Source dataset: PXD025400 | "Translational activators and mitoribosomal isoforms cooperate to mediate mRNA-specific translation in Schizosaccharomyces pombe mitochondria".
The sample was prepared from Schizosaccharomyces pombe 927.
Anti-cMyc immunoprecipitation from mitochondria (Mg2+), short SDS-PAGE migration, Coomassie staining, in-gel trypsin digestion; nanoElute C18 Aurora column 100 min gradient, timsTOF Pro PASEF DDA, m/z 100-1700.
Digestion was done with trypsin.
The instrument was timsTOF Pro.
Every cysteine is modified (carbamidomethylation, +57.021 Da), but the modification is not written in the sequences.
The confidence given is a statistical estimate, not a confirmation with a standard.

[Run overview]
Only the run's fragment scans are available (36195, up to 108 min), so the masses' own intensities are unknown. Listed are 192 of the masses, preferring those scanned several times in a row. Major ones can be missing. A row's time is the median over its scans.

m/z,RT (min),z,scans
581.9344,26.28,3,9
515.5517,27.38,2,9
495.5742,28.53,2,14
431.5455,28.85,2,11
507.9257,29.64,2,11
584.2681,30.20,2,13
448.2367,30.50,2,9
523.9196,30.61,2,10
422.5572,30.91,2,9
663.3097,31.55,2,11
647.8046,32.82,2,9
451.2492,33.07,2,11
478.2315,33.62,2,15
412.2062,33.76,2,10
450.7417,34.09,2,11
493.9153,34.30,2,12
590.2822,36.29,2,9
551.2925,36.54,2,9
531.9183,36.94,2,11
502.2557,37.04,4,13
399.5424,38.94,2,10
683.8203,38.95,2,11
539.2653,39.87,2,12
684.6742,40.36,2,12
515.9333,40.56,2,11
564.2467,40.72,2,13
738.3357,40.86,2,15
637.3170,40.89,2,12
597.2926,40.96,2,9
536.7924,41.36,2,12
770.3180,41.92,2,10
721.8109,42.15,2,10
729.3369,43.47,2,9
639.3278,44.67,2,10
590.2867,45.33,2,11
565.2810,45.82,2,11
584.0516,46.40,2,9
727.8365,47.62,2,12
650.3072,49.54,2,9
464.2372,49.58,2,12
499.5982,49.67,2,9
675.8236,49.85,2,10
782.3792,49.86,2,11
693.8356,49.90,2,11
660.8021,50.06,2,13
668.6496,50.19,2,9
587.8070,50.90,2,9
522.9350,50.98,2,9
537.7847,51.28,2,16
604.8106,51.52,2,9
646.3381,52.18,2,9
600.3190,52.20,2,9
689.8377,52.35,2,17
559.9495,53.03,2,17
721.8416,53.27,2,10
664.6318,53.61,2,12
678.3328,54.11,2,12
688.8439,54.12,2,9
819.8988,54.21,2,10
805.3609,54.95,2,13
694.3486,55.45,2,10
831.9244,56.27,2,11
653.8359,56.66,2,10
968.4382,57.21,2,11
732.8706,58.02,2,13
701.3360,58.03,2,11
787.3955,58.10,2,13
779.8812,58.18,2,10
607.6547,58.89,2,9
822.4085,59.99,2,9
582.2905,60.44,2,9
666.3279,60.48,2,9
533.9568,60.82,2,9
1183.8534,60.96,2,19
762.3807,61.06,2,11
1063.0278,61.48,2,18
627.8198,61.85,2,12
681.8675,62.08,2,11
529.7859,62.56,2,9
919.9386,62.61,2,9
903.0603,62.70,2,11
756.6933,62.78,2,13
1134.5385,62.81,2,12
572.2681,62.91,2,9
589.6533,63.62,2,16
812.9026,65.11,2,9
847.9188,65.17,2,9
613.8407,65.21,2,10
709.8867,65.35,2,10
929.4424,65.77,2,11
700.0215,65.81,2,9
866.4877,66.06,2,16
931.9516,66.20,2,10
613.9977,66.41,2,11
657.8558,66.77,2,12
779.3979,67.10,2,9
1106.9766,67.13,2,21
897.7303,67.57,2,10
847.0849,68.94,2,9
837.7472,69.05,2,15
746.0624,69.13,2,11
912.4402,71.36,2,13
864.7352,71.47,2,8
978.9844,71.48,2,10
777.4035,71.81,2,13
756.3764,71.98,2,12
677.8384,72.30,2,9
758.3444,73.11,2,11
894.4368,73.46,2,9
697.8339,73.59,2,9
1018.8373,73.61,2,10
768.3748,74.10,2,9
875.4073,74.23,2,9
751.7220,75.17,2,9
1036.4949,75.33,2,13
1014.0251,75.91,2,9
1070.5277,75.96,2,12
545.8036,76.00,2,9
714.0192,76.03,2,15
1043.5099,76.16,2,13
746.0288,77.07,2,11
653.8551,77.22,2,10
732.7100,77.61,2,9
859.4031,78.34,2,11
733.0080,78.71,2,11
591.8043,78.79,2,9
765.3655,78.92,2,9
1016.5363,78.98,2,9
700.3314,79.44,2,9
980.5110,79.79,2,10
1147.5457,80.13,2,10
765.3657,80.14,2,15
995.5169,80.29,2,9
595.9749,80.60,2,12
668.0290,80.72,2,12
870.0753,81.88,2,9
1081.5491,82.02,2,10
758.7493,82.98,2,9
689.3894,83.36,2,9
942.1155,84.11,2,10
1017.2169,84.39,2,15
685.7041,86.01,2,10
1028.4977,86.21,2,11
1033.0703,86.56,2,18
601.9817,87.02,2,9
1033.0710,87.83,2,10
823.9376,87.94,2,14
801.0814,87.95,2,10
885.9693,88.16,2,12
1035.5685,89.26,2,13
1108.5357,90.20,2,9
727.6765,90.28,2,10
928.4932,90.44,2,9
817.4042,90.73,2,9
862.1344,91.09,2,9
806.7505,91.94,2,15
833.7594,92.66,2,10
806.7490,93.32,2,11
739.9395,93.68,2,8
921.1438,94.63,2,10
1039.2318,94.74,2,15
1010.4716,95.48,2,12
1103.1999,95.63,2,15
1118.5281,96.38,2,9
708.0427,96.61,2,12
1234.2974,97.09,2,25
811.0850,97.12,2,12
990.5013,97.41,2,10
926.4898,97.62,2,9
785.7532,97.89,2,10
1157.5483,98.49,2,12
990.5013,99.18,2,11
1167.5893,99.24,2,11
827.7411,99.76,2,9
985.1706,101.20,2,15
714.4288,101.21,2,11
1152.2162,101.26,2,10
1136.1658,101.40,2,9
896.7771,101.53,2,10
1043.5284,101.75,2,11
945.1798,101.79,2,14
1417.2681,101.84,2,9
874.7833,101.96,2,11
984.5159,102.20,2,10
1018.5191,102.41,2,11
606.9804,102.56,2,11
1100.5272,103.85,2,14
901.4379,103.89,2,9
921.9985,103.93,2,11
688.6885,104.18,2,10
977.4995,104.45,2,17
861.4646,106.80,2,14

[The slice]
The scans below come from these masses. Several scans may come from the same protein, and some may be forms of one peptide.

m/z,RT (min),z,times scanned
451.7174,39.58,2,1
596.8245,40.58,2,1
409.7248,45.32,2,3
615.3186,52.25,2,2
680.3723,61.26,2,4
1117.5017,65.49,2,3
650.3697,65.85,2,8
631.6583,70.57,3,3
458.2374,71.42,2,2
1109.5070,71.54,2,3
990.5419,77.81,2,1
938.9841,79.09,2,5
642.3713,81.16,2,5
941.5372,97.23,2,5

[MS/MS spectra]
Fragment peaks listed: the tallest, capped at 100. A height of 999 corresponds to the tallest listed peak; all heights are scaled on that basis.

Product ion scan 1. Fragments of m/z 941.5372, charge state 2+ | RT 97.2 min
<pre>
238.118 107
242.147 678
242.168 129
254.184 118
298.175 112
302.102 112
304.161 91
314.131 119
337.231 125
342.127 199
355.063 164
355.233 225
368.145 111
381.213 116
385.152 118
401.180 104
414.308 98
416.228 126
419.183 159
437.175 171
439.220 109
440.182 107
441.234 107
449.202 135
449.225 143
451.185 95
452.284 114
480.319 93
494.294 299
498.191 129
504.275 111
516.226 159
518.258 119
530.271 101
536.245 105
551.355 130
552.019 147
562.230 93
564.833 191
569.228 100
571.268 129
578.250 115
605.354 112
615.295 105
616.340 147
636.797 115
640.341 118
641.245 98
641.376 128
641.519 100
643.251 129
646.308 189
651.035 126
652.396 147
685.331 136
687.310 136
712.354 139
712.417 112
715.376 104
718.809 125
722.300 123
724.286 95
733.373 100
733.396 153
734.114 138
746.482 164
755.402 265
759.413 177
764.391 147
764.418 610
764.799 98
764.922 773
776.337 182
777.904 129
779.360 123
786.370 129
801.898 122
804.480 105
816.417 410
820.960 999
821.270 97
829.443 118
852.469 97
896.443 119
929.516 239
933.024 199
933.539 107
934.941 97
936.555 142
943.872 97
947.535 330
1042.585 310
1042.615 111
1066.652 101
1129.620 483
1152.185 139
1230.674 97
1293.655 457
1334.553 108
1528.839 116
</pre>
Fragment assignments:
304.161,y2
419.183,y3
518.258,y4
646.308,y6
759.413,y7
816.417,y8
929.516,y9
1042.585,y10
1129.620,y11
1230.674,y12
764.418,y15^2
820.960,y16^2
242.147,b2
355.233,b3
452.284,b4
551.355,b5
652.396,b6
1066.652,b10
401.180,y3-18
936.555,b9-17
933.024,parent-17^2
298.175,internal PVT
764.922,y15^2 iso1
Plausible peptides:
1) LQIPVTTSLLGLGAVDER, probability 0.99
From: Acetolactate synthase, mitochondrial (ilv1, P36620)

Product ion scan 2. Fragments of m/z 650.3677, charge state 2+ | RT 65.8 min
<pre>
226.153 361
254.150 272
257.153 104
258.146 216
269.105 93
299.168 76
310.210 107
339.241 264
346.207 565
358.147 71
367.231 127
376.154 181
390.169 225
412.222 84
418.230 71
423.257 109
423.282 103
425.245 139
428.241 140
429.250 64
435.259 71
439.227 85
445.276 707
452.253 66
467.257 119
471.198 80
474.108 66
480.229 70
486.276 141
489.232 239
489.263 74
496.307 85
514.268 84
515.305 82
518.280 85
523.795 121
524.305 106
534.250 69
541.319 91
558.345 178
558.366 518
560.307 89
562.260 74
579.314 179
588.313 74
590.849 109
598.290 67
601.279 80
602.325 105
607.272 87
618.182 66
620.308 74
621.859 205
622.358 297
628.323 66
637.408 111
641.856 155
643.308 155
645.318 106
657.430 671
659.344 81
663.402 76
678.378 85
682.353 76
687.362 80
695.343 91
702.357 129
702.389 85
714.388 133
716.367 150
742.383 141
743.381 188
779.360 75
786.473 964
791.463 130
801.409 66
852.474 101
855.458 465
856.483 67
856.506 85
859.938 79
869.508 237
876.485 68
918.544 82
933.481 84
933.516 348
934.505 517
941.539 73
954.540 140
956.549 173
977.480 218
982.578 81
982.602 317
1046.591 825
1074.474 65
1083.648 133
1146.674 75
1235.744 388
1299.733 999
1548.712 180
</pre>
Fragment assignments:
346.207,y3
445.276,y4
558.366,y5
657.430,y6
786.473,y7
933.516,y8
467.257,y8^2
1046.591,y9
523.795,y9^2
621.859,y11^2
254.150,b3
367.231,b4
514.268,b5
643.308,b6
742.383,b7
855.458,b8
954.540,b9
258.146,y2-17
869.508,y8-64
435.259,y8-64^2
579.314,b6-64
678.378,b7-64
791.463,b8-64
226.153,a3
339.241,a4
486.276,a5
714.388,a7
641.856,parent-17^2
1299.733,parent
310.210,internal PVL
376.154,internal M[Oxidation]EV
390.169,internal LM[Oxidation]E
622.358,y11^2 iso1
Plausible peptides:
1) GPVLM[Oxidation]EVLVAQK, probability 0.99
From: Acetolactate synthase, mitochondrial (ilv1, P36620)

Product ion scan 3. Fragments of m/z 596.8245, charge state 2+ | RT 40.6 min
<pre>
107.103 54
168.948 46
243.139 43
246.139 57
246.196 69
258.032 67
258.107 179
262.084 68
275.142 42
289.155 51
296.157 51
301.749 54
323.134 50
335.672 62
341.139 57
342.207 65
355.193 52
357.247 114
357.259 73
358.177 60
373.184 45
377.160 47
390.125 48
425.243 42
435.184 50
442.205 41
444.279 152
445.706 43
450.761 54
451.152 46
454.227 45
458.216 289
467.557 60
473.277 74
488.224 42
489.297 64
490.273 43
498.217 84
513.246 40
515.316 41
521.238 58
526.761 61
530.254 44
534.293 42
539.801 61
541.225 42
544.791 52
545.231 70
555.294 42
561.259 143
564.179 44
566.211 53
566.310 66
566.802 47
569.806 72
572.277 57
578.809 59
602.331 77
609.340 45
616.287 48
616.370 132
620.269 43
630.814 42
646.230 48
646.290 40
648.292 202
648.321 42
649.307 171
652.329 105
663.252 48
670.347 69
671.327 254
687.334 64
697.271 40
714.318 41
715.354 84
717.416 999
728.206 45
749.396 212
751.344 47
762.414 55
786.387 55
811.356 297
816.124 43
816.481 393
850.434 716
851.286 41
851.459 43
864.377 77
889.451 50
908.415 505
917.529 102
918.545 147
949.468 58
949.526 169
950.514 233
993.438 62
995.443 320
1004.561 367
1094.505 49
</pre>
Fragment assignments:
357.247,y3
444.279,y4
515.316,y5
616.370,y6
717.416,y7
816.481,y8
917.529,y9
1004.561,y10
377.160,b4
450.761,y9-17^2
544.791,y11-17^2
258.107,b3-18
458.216,b5-18
Plausible peptides:
1) STSTVTTASPIK, probability 0.99
From: Acetolactate synthase, mitochondrial (ilv1, P36620)
Looks chimeric with: VVSPYSAEDAR, 2+, precursor 597.29. Ions: y5 561.259, y6 648.292, y7 811.356, y8 908.415, y9 995.443, y10 1094.505

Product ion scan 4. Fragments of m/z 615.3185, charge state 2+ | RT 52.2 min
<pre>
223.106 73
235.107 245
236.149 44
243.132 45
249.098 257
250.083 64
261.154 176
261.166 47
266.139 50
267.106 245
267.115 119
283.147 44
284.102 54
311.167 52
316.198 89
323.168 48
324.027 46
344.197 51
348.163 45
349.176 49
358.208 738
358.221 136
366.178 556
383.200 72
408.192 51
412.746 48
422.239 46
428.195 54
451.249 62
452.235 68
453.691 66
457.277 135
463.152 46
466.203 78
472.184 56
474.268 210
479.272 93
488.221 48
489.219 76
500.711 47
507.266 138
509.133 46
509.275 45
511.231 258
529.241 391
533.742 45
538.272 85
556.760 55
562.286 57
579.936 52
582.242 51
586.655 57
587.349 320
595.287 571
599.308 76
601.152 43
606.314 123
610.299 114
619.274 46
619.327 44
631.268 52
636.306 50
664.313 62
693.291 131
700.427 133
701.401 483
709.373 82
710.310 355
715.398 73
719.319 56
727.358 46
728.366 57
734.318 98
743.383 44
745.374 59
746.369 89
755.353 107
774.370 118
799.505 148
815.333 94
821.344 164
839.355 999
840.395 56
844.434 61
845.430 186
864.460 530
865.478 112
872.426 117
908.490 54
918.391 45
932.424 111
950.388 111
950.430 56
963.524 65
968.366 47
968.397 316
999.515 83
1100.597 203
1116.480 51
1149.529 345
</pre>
Fragment assignments:
261.154,y3
358.208,y4
457.277,y5
701.401,y7
864.460,y8
963.524,y9
1100.597,y10
267.106,b2
366.178,b3
529.241,b4
872.426,b7
249.098,b2-18
348.163,b3-18
511.231,b4-18
755.353,b6-18
844.434,a7
606.314,parent-18^2
344.197,internal PFV
408.192,internal YPF
Plausible peptides:
1) EHVYPFVPGGK, probability 0.99
From: Acetolactate synthase, mitochondrial (ilv1, P36620)

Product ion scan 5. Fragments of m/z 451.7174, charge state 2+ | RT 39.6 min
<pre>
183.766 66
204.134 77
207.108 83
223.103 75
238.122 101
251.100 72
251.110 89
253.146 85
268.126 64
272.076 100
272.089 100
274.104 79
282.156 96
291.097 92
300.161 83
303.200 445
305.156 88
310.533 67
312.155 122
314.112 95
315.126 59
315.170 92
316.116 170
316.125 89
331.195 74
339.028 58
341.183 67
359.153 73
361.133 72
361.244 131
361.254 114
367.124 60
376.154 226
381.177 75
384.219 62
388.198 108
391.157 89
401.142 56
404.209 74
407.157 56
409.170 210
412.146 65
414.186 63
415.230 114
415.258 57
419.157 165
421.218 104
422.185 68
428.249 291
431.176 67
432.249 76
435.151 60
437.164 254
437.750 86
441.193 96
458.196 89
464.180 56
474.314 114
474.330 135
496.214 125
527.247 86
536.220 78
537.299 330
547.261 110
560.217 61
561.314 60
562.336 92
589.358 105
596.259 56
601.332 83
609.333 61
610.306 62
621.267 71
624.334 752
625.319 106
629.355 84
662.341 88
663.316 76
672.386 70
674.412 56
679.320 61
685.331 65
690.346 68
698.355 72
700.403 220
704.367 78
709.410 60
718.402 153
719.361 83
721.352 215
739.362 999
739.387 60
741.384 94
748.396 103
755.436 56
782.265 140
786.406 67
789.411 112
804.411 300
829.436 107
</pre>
Fragment assignments:
204.134,y2
303.200,y3
537.299,y5
624.334,y6
739.362,y7
721.352,y7-18
435.151,b4-18
251.100,a2
437.164,internal DSSF
Plausible peptides:
1) YDSSFVGK, probability 0.99
From: Acetolactate synthase, mitochondrial (ilv1, P36620)

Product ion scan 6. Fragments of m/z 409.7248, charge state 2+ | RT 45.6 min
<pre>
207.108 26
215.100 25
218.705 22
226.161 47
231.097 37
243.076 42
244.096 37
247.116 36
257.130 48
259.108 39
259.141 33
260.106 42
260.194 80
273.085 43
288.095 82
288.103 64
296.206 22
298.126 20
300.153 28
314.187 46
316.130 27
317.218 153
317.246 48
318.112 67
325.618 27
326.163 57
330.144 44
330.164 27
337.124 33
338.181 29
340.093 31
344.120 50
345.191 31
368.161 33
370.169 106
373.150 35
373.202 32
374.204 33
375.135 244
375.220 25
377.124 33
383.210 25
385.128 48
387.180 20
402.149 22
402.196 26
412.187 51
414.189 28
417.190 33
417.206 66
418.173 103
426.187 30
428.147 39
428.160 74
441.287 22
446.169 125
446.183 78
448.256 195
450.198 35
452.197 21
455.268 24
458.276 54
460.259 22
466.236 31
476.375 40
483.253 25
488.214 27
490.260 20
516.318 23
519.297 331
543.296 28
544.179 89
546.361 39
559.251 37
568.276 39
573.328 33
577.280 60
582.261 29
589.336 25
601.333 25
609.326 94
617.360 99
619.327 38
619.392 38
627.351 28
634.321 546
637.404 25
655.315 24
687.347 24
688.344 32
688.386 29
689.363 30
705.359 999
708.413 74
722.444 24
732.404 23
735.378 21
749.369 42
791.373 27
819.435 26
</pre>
Fragment assignments:
260.194,y2
317.218,y3
448.256,y4
519.297,y5
634.321,y6
705.359,y7
300.153,b3
559.251,b6
687.347,y7-18
260.106,internal AMG
318.112,internal DAM
Plausible peptides:
1) LADAMGIK, probability 0.99
From: Acetolactate synthase, mitochondrial (ilv1, P36620)

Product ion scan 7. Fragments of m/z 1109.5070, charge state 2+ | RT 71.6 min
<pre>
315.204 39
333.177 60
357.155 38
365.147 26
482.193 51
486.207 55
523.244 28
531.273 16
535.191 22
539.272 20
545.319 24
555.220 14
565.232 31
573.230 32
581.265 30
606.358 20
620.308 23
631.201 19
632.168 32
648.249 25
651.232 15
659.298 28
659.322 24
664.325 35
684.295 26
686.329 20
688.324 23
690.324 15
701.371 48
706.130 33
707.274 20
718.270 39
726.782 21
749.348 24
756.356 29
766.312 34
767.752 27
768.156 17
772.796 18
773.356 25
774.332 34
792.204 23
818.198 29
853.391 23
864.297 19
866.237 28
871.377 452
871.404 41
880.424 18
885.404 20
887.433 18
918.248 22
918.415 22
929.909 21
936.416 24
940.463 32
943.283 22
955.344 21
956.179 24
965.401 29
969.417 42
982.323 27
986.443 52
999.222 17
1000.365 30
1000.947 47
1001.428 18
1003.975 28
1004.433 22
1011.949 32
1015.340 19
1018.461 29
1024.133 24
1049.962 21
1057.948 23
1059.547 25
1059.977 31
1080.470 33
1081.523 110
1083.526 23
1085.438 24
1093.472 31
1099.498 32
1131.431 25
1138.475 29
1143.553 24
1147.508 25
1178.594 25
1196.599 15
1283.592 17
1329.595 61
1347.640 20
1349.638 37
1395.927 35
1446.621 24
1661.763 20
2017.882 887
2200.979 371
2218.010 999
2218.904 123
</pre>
Fragment assignments:
333.177,y3
659.298,y5
774.332,y6
871.377,y7
1081.523,y9
1661.763,y14
2017.882,y17
1059.977,y18^2
686.329,b6
773.356,b7
936.416,b8
1347.640,b12
1000.947,y17-17^2
539.272,b5-18
918.415,b8-18
1329.595,b12-18
2218.010,parent
365.147,internal YSN
486.207,internal PQME
749.348,internal PIPDYY
Plausible peptides:
1) VTPQMESYSNPIPDYYGEK, probability 0.99
From: Presequence translocated-associated motor subunit pam17, mitochondrial (pam17, O94539)

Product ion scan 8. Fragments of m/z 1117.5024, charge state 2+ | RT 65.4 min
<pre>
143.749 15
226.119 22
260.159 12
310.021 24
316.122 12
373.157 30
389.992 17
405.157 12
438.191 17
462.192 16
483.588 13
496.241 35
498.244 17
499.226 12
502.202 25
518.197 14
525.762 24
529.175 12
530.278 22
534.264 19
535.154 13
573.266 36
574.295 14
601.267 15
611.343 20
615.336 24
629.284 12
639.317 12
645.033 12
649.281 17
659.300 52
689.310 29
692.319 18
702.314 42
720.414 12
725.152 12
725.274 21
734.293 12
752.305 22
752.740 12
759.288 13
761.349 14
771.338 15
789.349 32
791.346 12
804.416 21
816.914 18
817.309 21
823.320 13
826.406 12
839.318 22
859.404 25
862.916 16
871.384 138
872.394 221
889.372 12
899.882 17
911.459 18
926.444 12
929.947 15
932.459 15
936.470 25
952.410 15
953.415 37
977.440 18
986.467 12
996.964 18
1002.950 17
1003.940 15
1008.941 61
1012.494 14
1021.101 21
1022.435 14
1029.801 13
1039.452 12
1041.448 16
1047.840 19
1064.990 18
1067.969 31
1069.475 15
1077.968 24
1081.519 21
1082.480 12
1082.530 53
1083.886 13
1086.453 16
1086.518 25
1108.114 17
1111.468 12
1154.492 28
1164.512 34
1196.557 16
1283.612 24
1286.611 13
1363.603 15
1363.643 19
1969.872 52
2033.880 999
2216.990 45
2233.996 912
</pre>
Against scan 7, the neutral mass is about 15.99 Da heavier. Shared peaks include that scan's y5, y7 and y9. Shifted by that mass, divided by the ion's charge: that scan's b6 to 702.314, b7 to 789.349, b8 to 952.410, y17 to 2033.880, y18^2 to 1067.969.
Fragment assignments:
496.241,y4
659.300,y5
871.384,y7
1081.519,y9
2033.880,y17
1067.969,y18^2
573.266,b5
702.314,b6
789.349,b7
952.410,b8
1039.452,b9
1969.872,y17-64
1008.941,y17-17^2
771.338,b7-18
761.349,a7
2233.996,parent
373.157,internal PQM[Oxidation]
725.274,internal PDYYGE
Plausible peptides:
1) VTPQM[Oxidation]ESYSNPIPDYYGEK, probability 0.99
From: Presequence translocated-associated motor subunit pam17, mitochondrial (pam17, O94539)

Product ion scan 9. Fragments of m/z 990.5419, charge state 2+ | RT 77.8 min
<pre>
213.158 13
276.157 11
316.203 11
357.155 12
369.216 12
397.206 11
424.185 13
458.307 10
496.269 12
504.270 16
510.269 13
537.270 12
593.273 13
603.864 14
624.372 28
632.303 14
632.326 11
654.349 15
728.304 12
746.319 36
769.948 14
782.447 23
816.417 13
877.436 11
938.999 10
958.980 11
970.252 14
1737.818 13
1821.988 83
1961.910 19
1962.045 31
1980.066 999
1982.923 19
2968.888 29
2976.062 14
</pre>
Fragment assignments:
504.270,y4
632.326,y5
769.948,y13^2
1821.988,y16
654.349,b7
782.447,b8
424.185,b5-18
537.270,b6-18
1980.066,parent
Plausible peptides:
1) SAPGELVKPQEVIQELDK, probability 0.90
From: Acetolactate synthase, mitochondrial (ilv1, P36620)

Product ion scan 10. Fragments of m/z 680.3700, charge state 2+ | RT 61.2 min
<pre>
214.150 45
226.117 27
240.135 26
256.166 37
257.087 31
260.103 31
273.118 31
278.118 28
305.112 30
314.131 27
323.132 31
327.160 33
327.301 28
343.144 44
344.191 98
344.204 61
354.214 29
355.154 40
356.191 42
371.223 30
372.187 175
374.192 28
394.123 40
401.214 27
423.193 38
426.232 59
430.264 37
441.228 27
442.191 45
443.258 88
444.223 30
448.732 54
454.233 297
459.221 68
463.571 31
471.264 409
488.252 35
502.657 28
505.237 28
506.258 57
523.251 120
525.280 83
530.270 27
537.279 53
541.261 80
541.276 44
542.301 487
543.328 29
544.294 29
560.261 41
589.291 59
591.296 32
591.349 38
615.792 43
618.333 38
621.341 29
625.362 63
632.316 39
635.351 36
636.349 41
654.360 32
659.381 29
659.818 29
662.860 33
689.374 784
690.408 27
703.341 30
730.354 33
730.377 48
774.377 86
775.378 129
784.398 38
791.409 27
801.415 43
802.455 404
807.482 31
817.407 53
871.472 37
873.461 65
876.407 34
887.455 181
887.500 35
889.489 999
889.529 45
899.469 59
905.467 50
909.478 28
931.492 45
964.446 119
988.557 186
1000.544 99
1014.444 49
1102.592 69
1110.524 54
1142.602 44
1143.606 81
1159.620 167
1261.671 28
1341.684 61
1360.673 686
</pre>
Fragment assignments:
542.301,y5
689.374,y6
802.455,y7
988.557,y9
1102.592,y10
1159.620,y11
372.187,b4
471.264,b5
889.489,b9
525.280,y5-17
1142.602,y11-17
240.135,b3-18
454.233,b5-17
541.261,b6-17
801.415,b8-17
871.472,b9-18
344.191,a4
443.258,a5
226.117,internal PQ
273.118,internal TGN
444.223,internal FAPQ
Plausible peptides:
1) VTGNVSLFAPQAR, probability 0.99
From: Acetolactate synthase, mitochondrial (ilv1, P36620)
Looks chimeric with: VCTLIANADIDR, 2+, precursor 680.85. Ions: y5 589.291, y7 774.377, y8 887.455, y9 1000.544

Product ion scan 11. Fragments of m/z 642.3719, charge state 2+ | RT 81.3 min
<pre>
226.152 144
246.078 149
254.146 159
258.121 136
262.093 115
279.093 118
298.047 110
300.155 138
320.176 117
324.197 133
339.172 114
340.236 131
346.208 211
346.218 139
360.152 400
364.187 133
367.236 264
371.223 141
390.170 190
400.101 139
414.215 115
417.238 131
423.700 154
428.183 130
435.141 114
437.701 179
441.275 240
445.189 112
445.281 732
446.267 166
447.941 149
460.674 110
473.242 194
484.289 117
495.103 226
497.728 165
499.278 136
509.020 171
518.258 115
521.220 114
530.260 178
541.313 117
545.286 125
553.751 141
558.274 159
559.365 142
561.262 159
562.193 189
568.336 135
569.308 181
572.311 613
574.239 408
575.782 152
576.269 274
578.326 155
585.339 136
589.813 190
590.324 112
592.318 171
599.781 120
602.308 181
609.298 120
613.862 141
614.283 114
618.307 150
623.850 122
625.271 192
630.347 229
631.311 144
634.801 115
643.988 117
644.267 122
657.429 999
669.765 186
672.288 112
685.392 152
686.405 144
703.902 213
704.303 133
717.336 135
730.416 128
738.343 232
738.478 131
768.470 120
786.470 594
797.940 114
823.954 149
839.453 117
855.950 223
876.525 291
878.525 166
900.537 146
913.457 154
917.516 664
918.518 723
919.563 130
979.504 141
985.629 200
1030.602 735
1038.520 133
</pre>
Against scan 2, the neutral mass is about 15.99 Da lighter. Recurring here: scan 2's b3, b4, y3, y4, y6 and y7. Shifted by that mass, divided by the ion's charge: that scan's y8 to 917.516, y9 to 1030.602, y11^2 to 613.862.
Fragment assignments:
346.208,y3
445.281,y4
657.429,y6
786.470,y7
917.516,y8
1030.602,y9
613.862,y11^2
254.146,b3
367.236,b4
768.470,y7-18
609.298,b6-18
226.152,a3
473.242,internal VLME
918.518,y8 iso1
Plausible peptides:
1) GPVLMEVLVAQK, probability 0.99
From: Acetolactate synthase, mitochondrial (ilv1, P36620)

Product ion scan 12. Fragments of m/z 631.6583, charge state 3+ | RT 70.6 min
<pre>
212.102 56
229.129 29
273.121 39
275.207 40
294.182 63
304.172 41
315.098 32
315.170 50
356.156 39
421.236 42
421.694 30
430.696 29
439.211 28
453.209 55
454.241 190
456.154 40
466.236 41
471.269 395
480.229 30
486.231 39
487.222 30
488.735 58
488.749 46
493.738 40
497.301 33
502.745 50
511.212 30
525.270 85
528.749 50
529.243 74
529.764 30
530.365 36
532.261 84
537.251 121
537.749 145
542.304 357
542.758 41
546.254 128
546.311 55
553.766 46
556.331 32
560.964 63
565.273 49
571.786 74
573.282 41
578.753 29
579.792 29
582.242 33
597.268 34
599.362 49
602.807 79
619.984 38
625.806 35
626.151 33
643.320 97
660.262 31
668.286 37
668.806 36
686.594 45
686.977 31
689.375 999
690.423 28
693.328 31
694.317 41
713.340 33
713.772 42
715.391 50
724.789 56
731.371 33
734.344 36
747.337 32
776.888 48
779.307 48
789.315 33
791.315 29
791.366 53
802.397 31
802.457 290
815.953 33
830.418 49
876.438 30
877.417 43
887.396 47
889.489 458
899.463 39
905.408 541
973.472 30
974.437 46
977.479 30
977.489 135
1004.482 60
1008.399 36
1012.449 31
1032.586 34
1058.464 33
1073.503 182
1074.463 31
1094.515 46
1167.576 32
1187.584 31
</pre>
Relative to scan 10, the neutral mass is about 533.23 Da heavier. Recurring here: that scan's y5, y6 and y7. Moved by the same mass: scan 10's b4 to 905.408 (b8 here), b5 to 1004.482 (b9 here).
Fragment assignments:
471.269,y4
542.304,y5
689.375,y6
802.457,y7
889.489,y8
734.344,b6
791.366,b7
905.408,b8
453.209,b8^2
1004.482,b9
502.745,b9^2
546.254,b10^2
602.807,b11^2
229.129,y2-17
454.241,y4-17
525.270,y5-17
887.396,b8-18
493.738,b9-18^2
1073.503,b10-18
537.251,b10-18^2
537.749,b10-17^2
1187.584,b11-17
877.417,a8
273.121,internal TGN
486.231,internal DDRV
Plausible peptides:
1) FDDRVTGNVSLFAPQAR, probability 0.99
From: Acetolactate synthase, mitochondrial (ilv1, P36620)

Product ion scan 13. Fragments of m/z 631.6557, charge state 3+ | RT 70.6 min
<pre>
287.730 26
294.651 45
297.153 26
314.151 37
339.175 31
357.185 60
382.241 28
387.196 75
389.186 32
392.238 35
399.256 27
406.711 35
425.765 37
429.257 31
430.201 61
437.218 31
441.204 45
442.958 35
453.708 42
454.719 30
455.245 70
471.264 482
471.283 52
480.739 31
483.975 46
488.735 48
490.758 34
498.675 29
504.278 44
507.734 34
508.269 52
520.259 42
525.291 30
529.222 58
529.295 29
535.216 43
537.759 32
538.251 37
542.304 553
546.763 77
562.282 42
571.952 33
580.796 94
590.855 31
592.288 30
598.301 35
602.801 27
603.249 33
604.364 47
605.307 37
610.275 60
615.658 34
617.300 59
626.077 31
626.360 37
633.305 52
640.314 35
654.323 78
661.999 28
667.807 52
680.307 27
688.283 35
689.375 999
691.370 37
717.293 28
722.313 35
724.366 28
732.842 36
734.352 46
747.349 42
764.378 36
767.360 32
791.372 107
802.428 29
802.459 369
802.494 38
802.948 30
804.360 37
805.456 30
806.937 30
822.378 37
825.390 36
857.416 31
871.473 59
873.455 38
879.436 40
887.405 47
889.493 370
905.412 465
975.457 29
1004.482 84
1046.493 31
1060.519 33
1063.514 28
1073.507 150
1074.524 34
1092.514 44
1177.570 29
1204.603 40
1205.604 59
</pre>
Same precursor as scan 12 and at about the same time. The peaks in common include that scan's b8, b9, b11^2, y4, y5, y6, y7 and y8.
Fragment assignments:
471.264,y4
542.304,y5
689.375,y6
802.459,y7
889.493,y8
873.455,y16^2
633.305,b5
734.352,b6
791.372,b7
905.412,b8
1004.482,b9
1204.603,b11
602.801,b11^2
357.185,y3-17
871.473,y8-18
806.937,y15-18^2
887.405,b8-18
1073.507,b10-18
605.307,a5
Plausible peptides:
1) FDDRVTGNVSLFAPQAR, probability 0.99
From: Acetolactate synthase, mitochondrial (ilv1, P36620)

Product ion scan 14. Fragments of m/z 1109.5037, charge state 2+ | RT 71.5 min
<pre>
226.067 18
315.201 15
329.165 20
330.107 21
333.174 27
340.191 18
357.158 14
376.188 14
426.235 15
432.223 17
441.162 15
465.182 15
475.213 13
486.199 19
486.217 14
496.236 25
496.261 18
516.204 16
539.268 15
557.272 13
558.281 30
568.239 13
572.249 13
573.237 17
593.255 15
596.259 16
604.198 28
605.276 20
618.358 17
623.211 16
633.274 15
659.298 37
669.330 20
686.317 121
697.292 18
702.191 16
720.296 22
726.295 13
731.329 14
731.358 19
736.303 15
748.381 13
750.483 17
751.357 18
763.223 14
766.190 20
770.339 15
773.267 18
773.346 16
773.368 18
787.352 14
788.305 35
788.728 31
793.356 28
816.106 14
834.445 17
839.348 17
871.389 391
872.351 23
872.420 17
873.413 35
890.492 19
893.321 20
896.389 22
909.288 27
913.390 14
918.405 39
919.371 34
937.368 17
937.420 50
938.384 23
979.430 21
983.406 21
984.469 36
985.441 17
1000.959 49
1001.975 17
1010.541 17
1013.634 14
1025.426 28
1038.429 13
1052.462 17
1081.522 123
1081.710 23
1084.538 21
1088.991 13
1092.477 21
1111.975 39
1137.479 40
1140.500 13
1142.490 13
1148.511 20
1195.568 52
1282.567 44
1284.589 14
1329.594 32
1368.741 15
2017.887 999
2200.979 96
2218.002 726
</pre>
The same precursor as scan 7 and at about the same time. Recurring here: scan 7's b6, b7, y3, y5, y7, y9 and y17.
Fragment assignments:
333.174,y3
496.236,y4
659.298,y5
871.389,y7
984.469,y8
1081.522,y9
1195.568,y10
2017.887,y17
426.235,b4
557.272,b5
686.317,b6
773.346,b7
1137.479,b10
539.268,b5-18
918.405,b8-18
919.371,b8-17
1329.594,b12-18
2218.002,parent
357.158,internal PQM
486.199,internal PQME
573.237,internal PQMES
Plausible peptides:
1) VTPQMESYSNPIPDYYGEK, probability 0.99
From: Presequence translocated-associated motor subunit pam17, mitochondrial (pam17, O94539)

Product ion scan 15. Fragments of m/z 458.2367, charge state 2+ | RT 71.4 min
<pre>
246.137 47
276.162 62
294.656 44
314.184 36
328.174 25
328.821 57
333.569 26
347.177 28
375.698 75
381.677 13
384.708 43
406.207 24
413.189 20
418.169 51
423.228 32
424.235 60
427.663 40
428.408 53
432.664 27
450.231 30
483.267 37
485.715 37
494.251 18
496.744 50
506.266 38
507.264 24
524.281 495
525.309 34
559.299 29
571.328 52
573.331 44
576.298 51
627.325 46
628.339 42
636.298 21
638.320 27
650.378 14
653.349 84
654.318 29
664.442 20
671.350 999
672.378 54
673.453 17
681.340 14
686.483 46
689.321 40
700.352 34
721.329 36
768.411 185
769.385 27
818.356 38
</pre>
Fragment assignments:
276.162,y2
423.228,y3
524.281,y4
671.350,y5
768.411,y6
384.708,y6^2
406.207,y3-17
506.266,y4-18
507.264,y4-17
653.349,y5-18
654.318,y5-17
375.698,y6-18^2
Plausible peptides:
1) FPFTFTR, probability 0.99
From: Acetolactate synthase, mitochondrial (ilv1, P36620)

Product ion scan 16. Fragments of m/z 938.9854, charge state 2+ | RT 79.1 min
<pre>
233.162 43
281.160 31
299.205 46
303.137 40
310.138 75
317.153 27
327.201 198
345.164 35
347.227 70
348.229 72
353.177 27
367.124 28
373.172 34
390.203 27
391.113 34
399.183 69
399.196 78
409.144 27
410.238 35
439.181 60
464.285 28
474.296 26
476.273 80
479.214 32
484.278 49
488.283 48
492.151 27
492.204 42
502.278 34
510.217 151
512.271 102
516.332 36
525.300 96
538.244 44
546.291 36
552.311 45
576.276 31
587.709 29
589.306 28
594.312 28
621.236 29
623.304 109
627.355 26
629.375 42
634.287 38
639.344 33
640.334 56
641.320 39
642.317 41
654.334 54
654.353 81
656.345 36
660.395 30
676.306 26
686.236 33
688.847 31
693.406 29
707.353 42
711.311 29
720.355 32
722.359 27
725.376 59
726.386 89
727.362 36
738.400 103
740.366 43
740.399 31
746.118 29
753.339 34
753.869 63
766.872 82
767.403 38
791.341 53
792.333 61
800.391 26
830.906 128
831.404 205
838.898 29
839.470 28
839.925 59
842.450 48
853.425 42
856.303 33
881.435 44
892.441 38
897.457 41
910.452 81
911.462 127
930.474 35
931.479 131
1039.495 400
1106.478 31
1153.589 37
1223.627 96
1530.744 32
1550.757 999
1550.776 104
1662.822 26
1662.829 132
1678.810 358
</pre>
Fragment assignments:
347.227,y3
476.273,y4
639.344,y5
738.400,y6
853.425,y7
910.452,y8
1039.495,y9
1223.627,y11
727.362,y13^2
1550.757,y14
1678.810,y15
839.925,y15^2
327.201,b3
525.300,b5
654.353,b6
725.376,b7
1530.744,b14
892.441,y8-18
766.872,y14-18^2
830.906,y15-18^2
831.404,y15-17^2
299.205,a3
930.474,parent-17^2
479.214,internal VYES
512.271,internal PTEAI
Plausible peptides:
1) VVQPTEAIEGDVYESLK, probability 0.99
From: Acetolactate synthase, mitochondrial (ilv1, P36620)

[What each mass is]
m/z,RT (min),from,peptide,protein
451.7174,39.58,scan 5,YDSSFVGK,ilv1
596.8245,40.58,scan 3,STSTVTTASPIK,ilv1
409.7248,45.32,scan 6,LADAMGIK,ilv1
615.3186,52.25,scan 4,EHVYPFVPGGK,ilv1
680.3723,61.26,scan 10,VTGNVSLFAPQAR,ilv1
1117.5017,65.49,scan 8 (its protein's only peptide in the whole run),VTPQM[Oxidation]ESYSNPIPDYYGEK,pam17 (rests on one peptide)
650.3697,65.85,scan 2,GPVLM[Oxidation]EVLVAQK,ilv1
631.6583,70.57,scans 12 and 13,FDDRVTGNVSLFAPQAR,ilv1
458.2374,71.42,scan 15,FPFTFTR,ilv1
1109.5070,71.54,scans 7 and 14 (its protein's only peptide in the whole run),VTPQMESYSNPIPDYYGEK,pam17 (rests on one peptide)
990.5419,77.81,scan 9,SAPGELVKPQEVIQELDK,ilv1
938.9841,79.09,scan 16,VVQPTEAIEGDVYESLK,ilv1
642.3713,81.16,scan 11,GPVLMEVLVAQK,ilv1
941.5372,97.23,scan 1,LQIPVTTSLLGLGAVDER,ilv1

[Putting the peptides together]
- Scans 1, 2, 3, 4, 5, 6, 9, 10, 11, 12, 13, 15 and 16: 11 peptides of Acetolactate synthase, mitochondrial (ilv1, P36620). These scans cover residues 68-87, 323-340, 373-389, 412-428, 456-480, 606-613 and 635-657 of its 669 residues.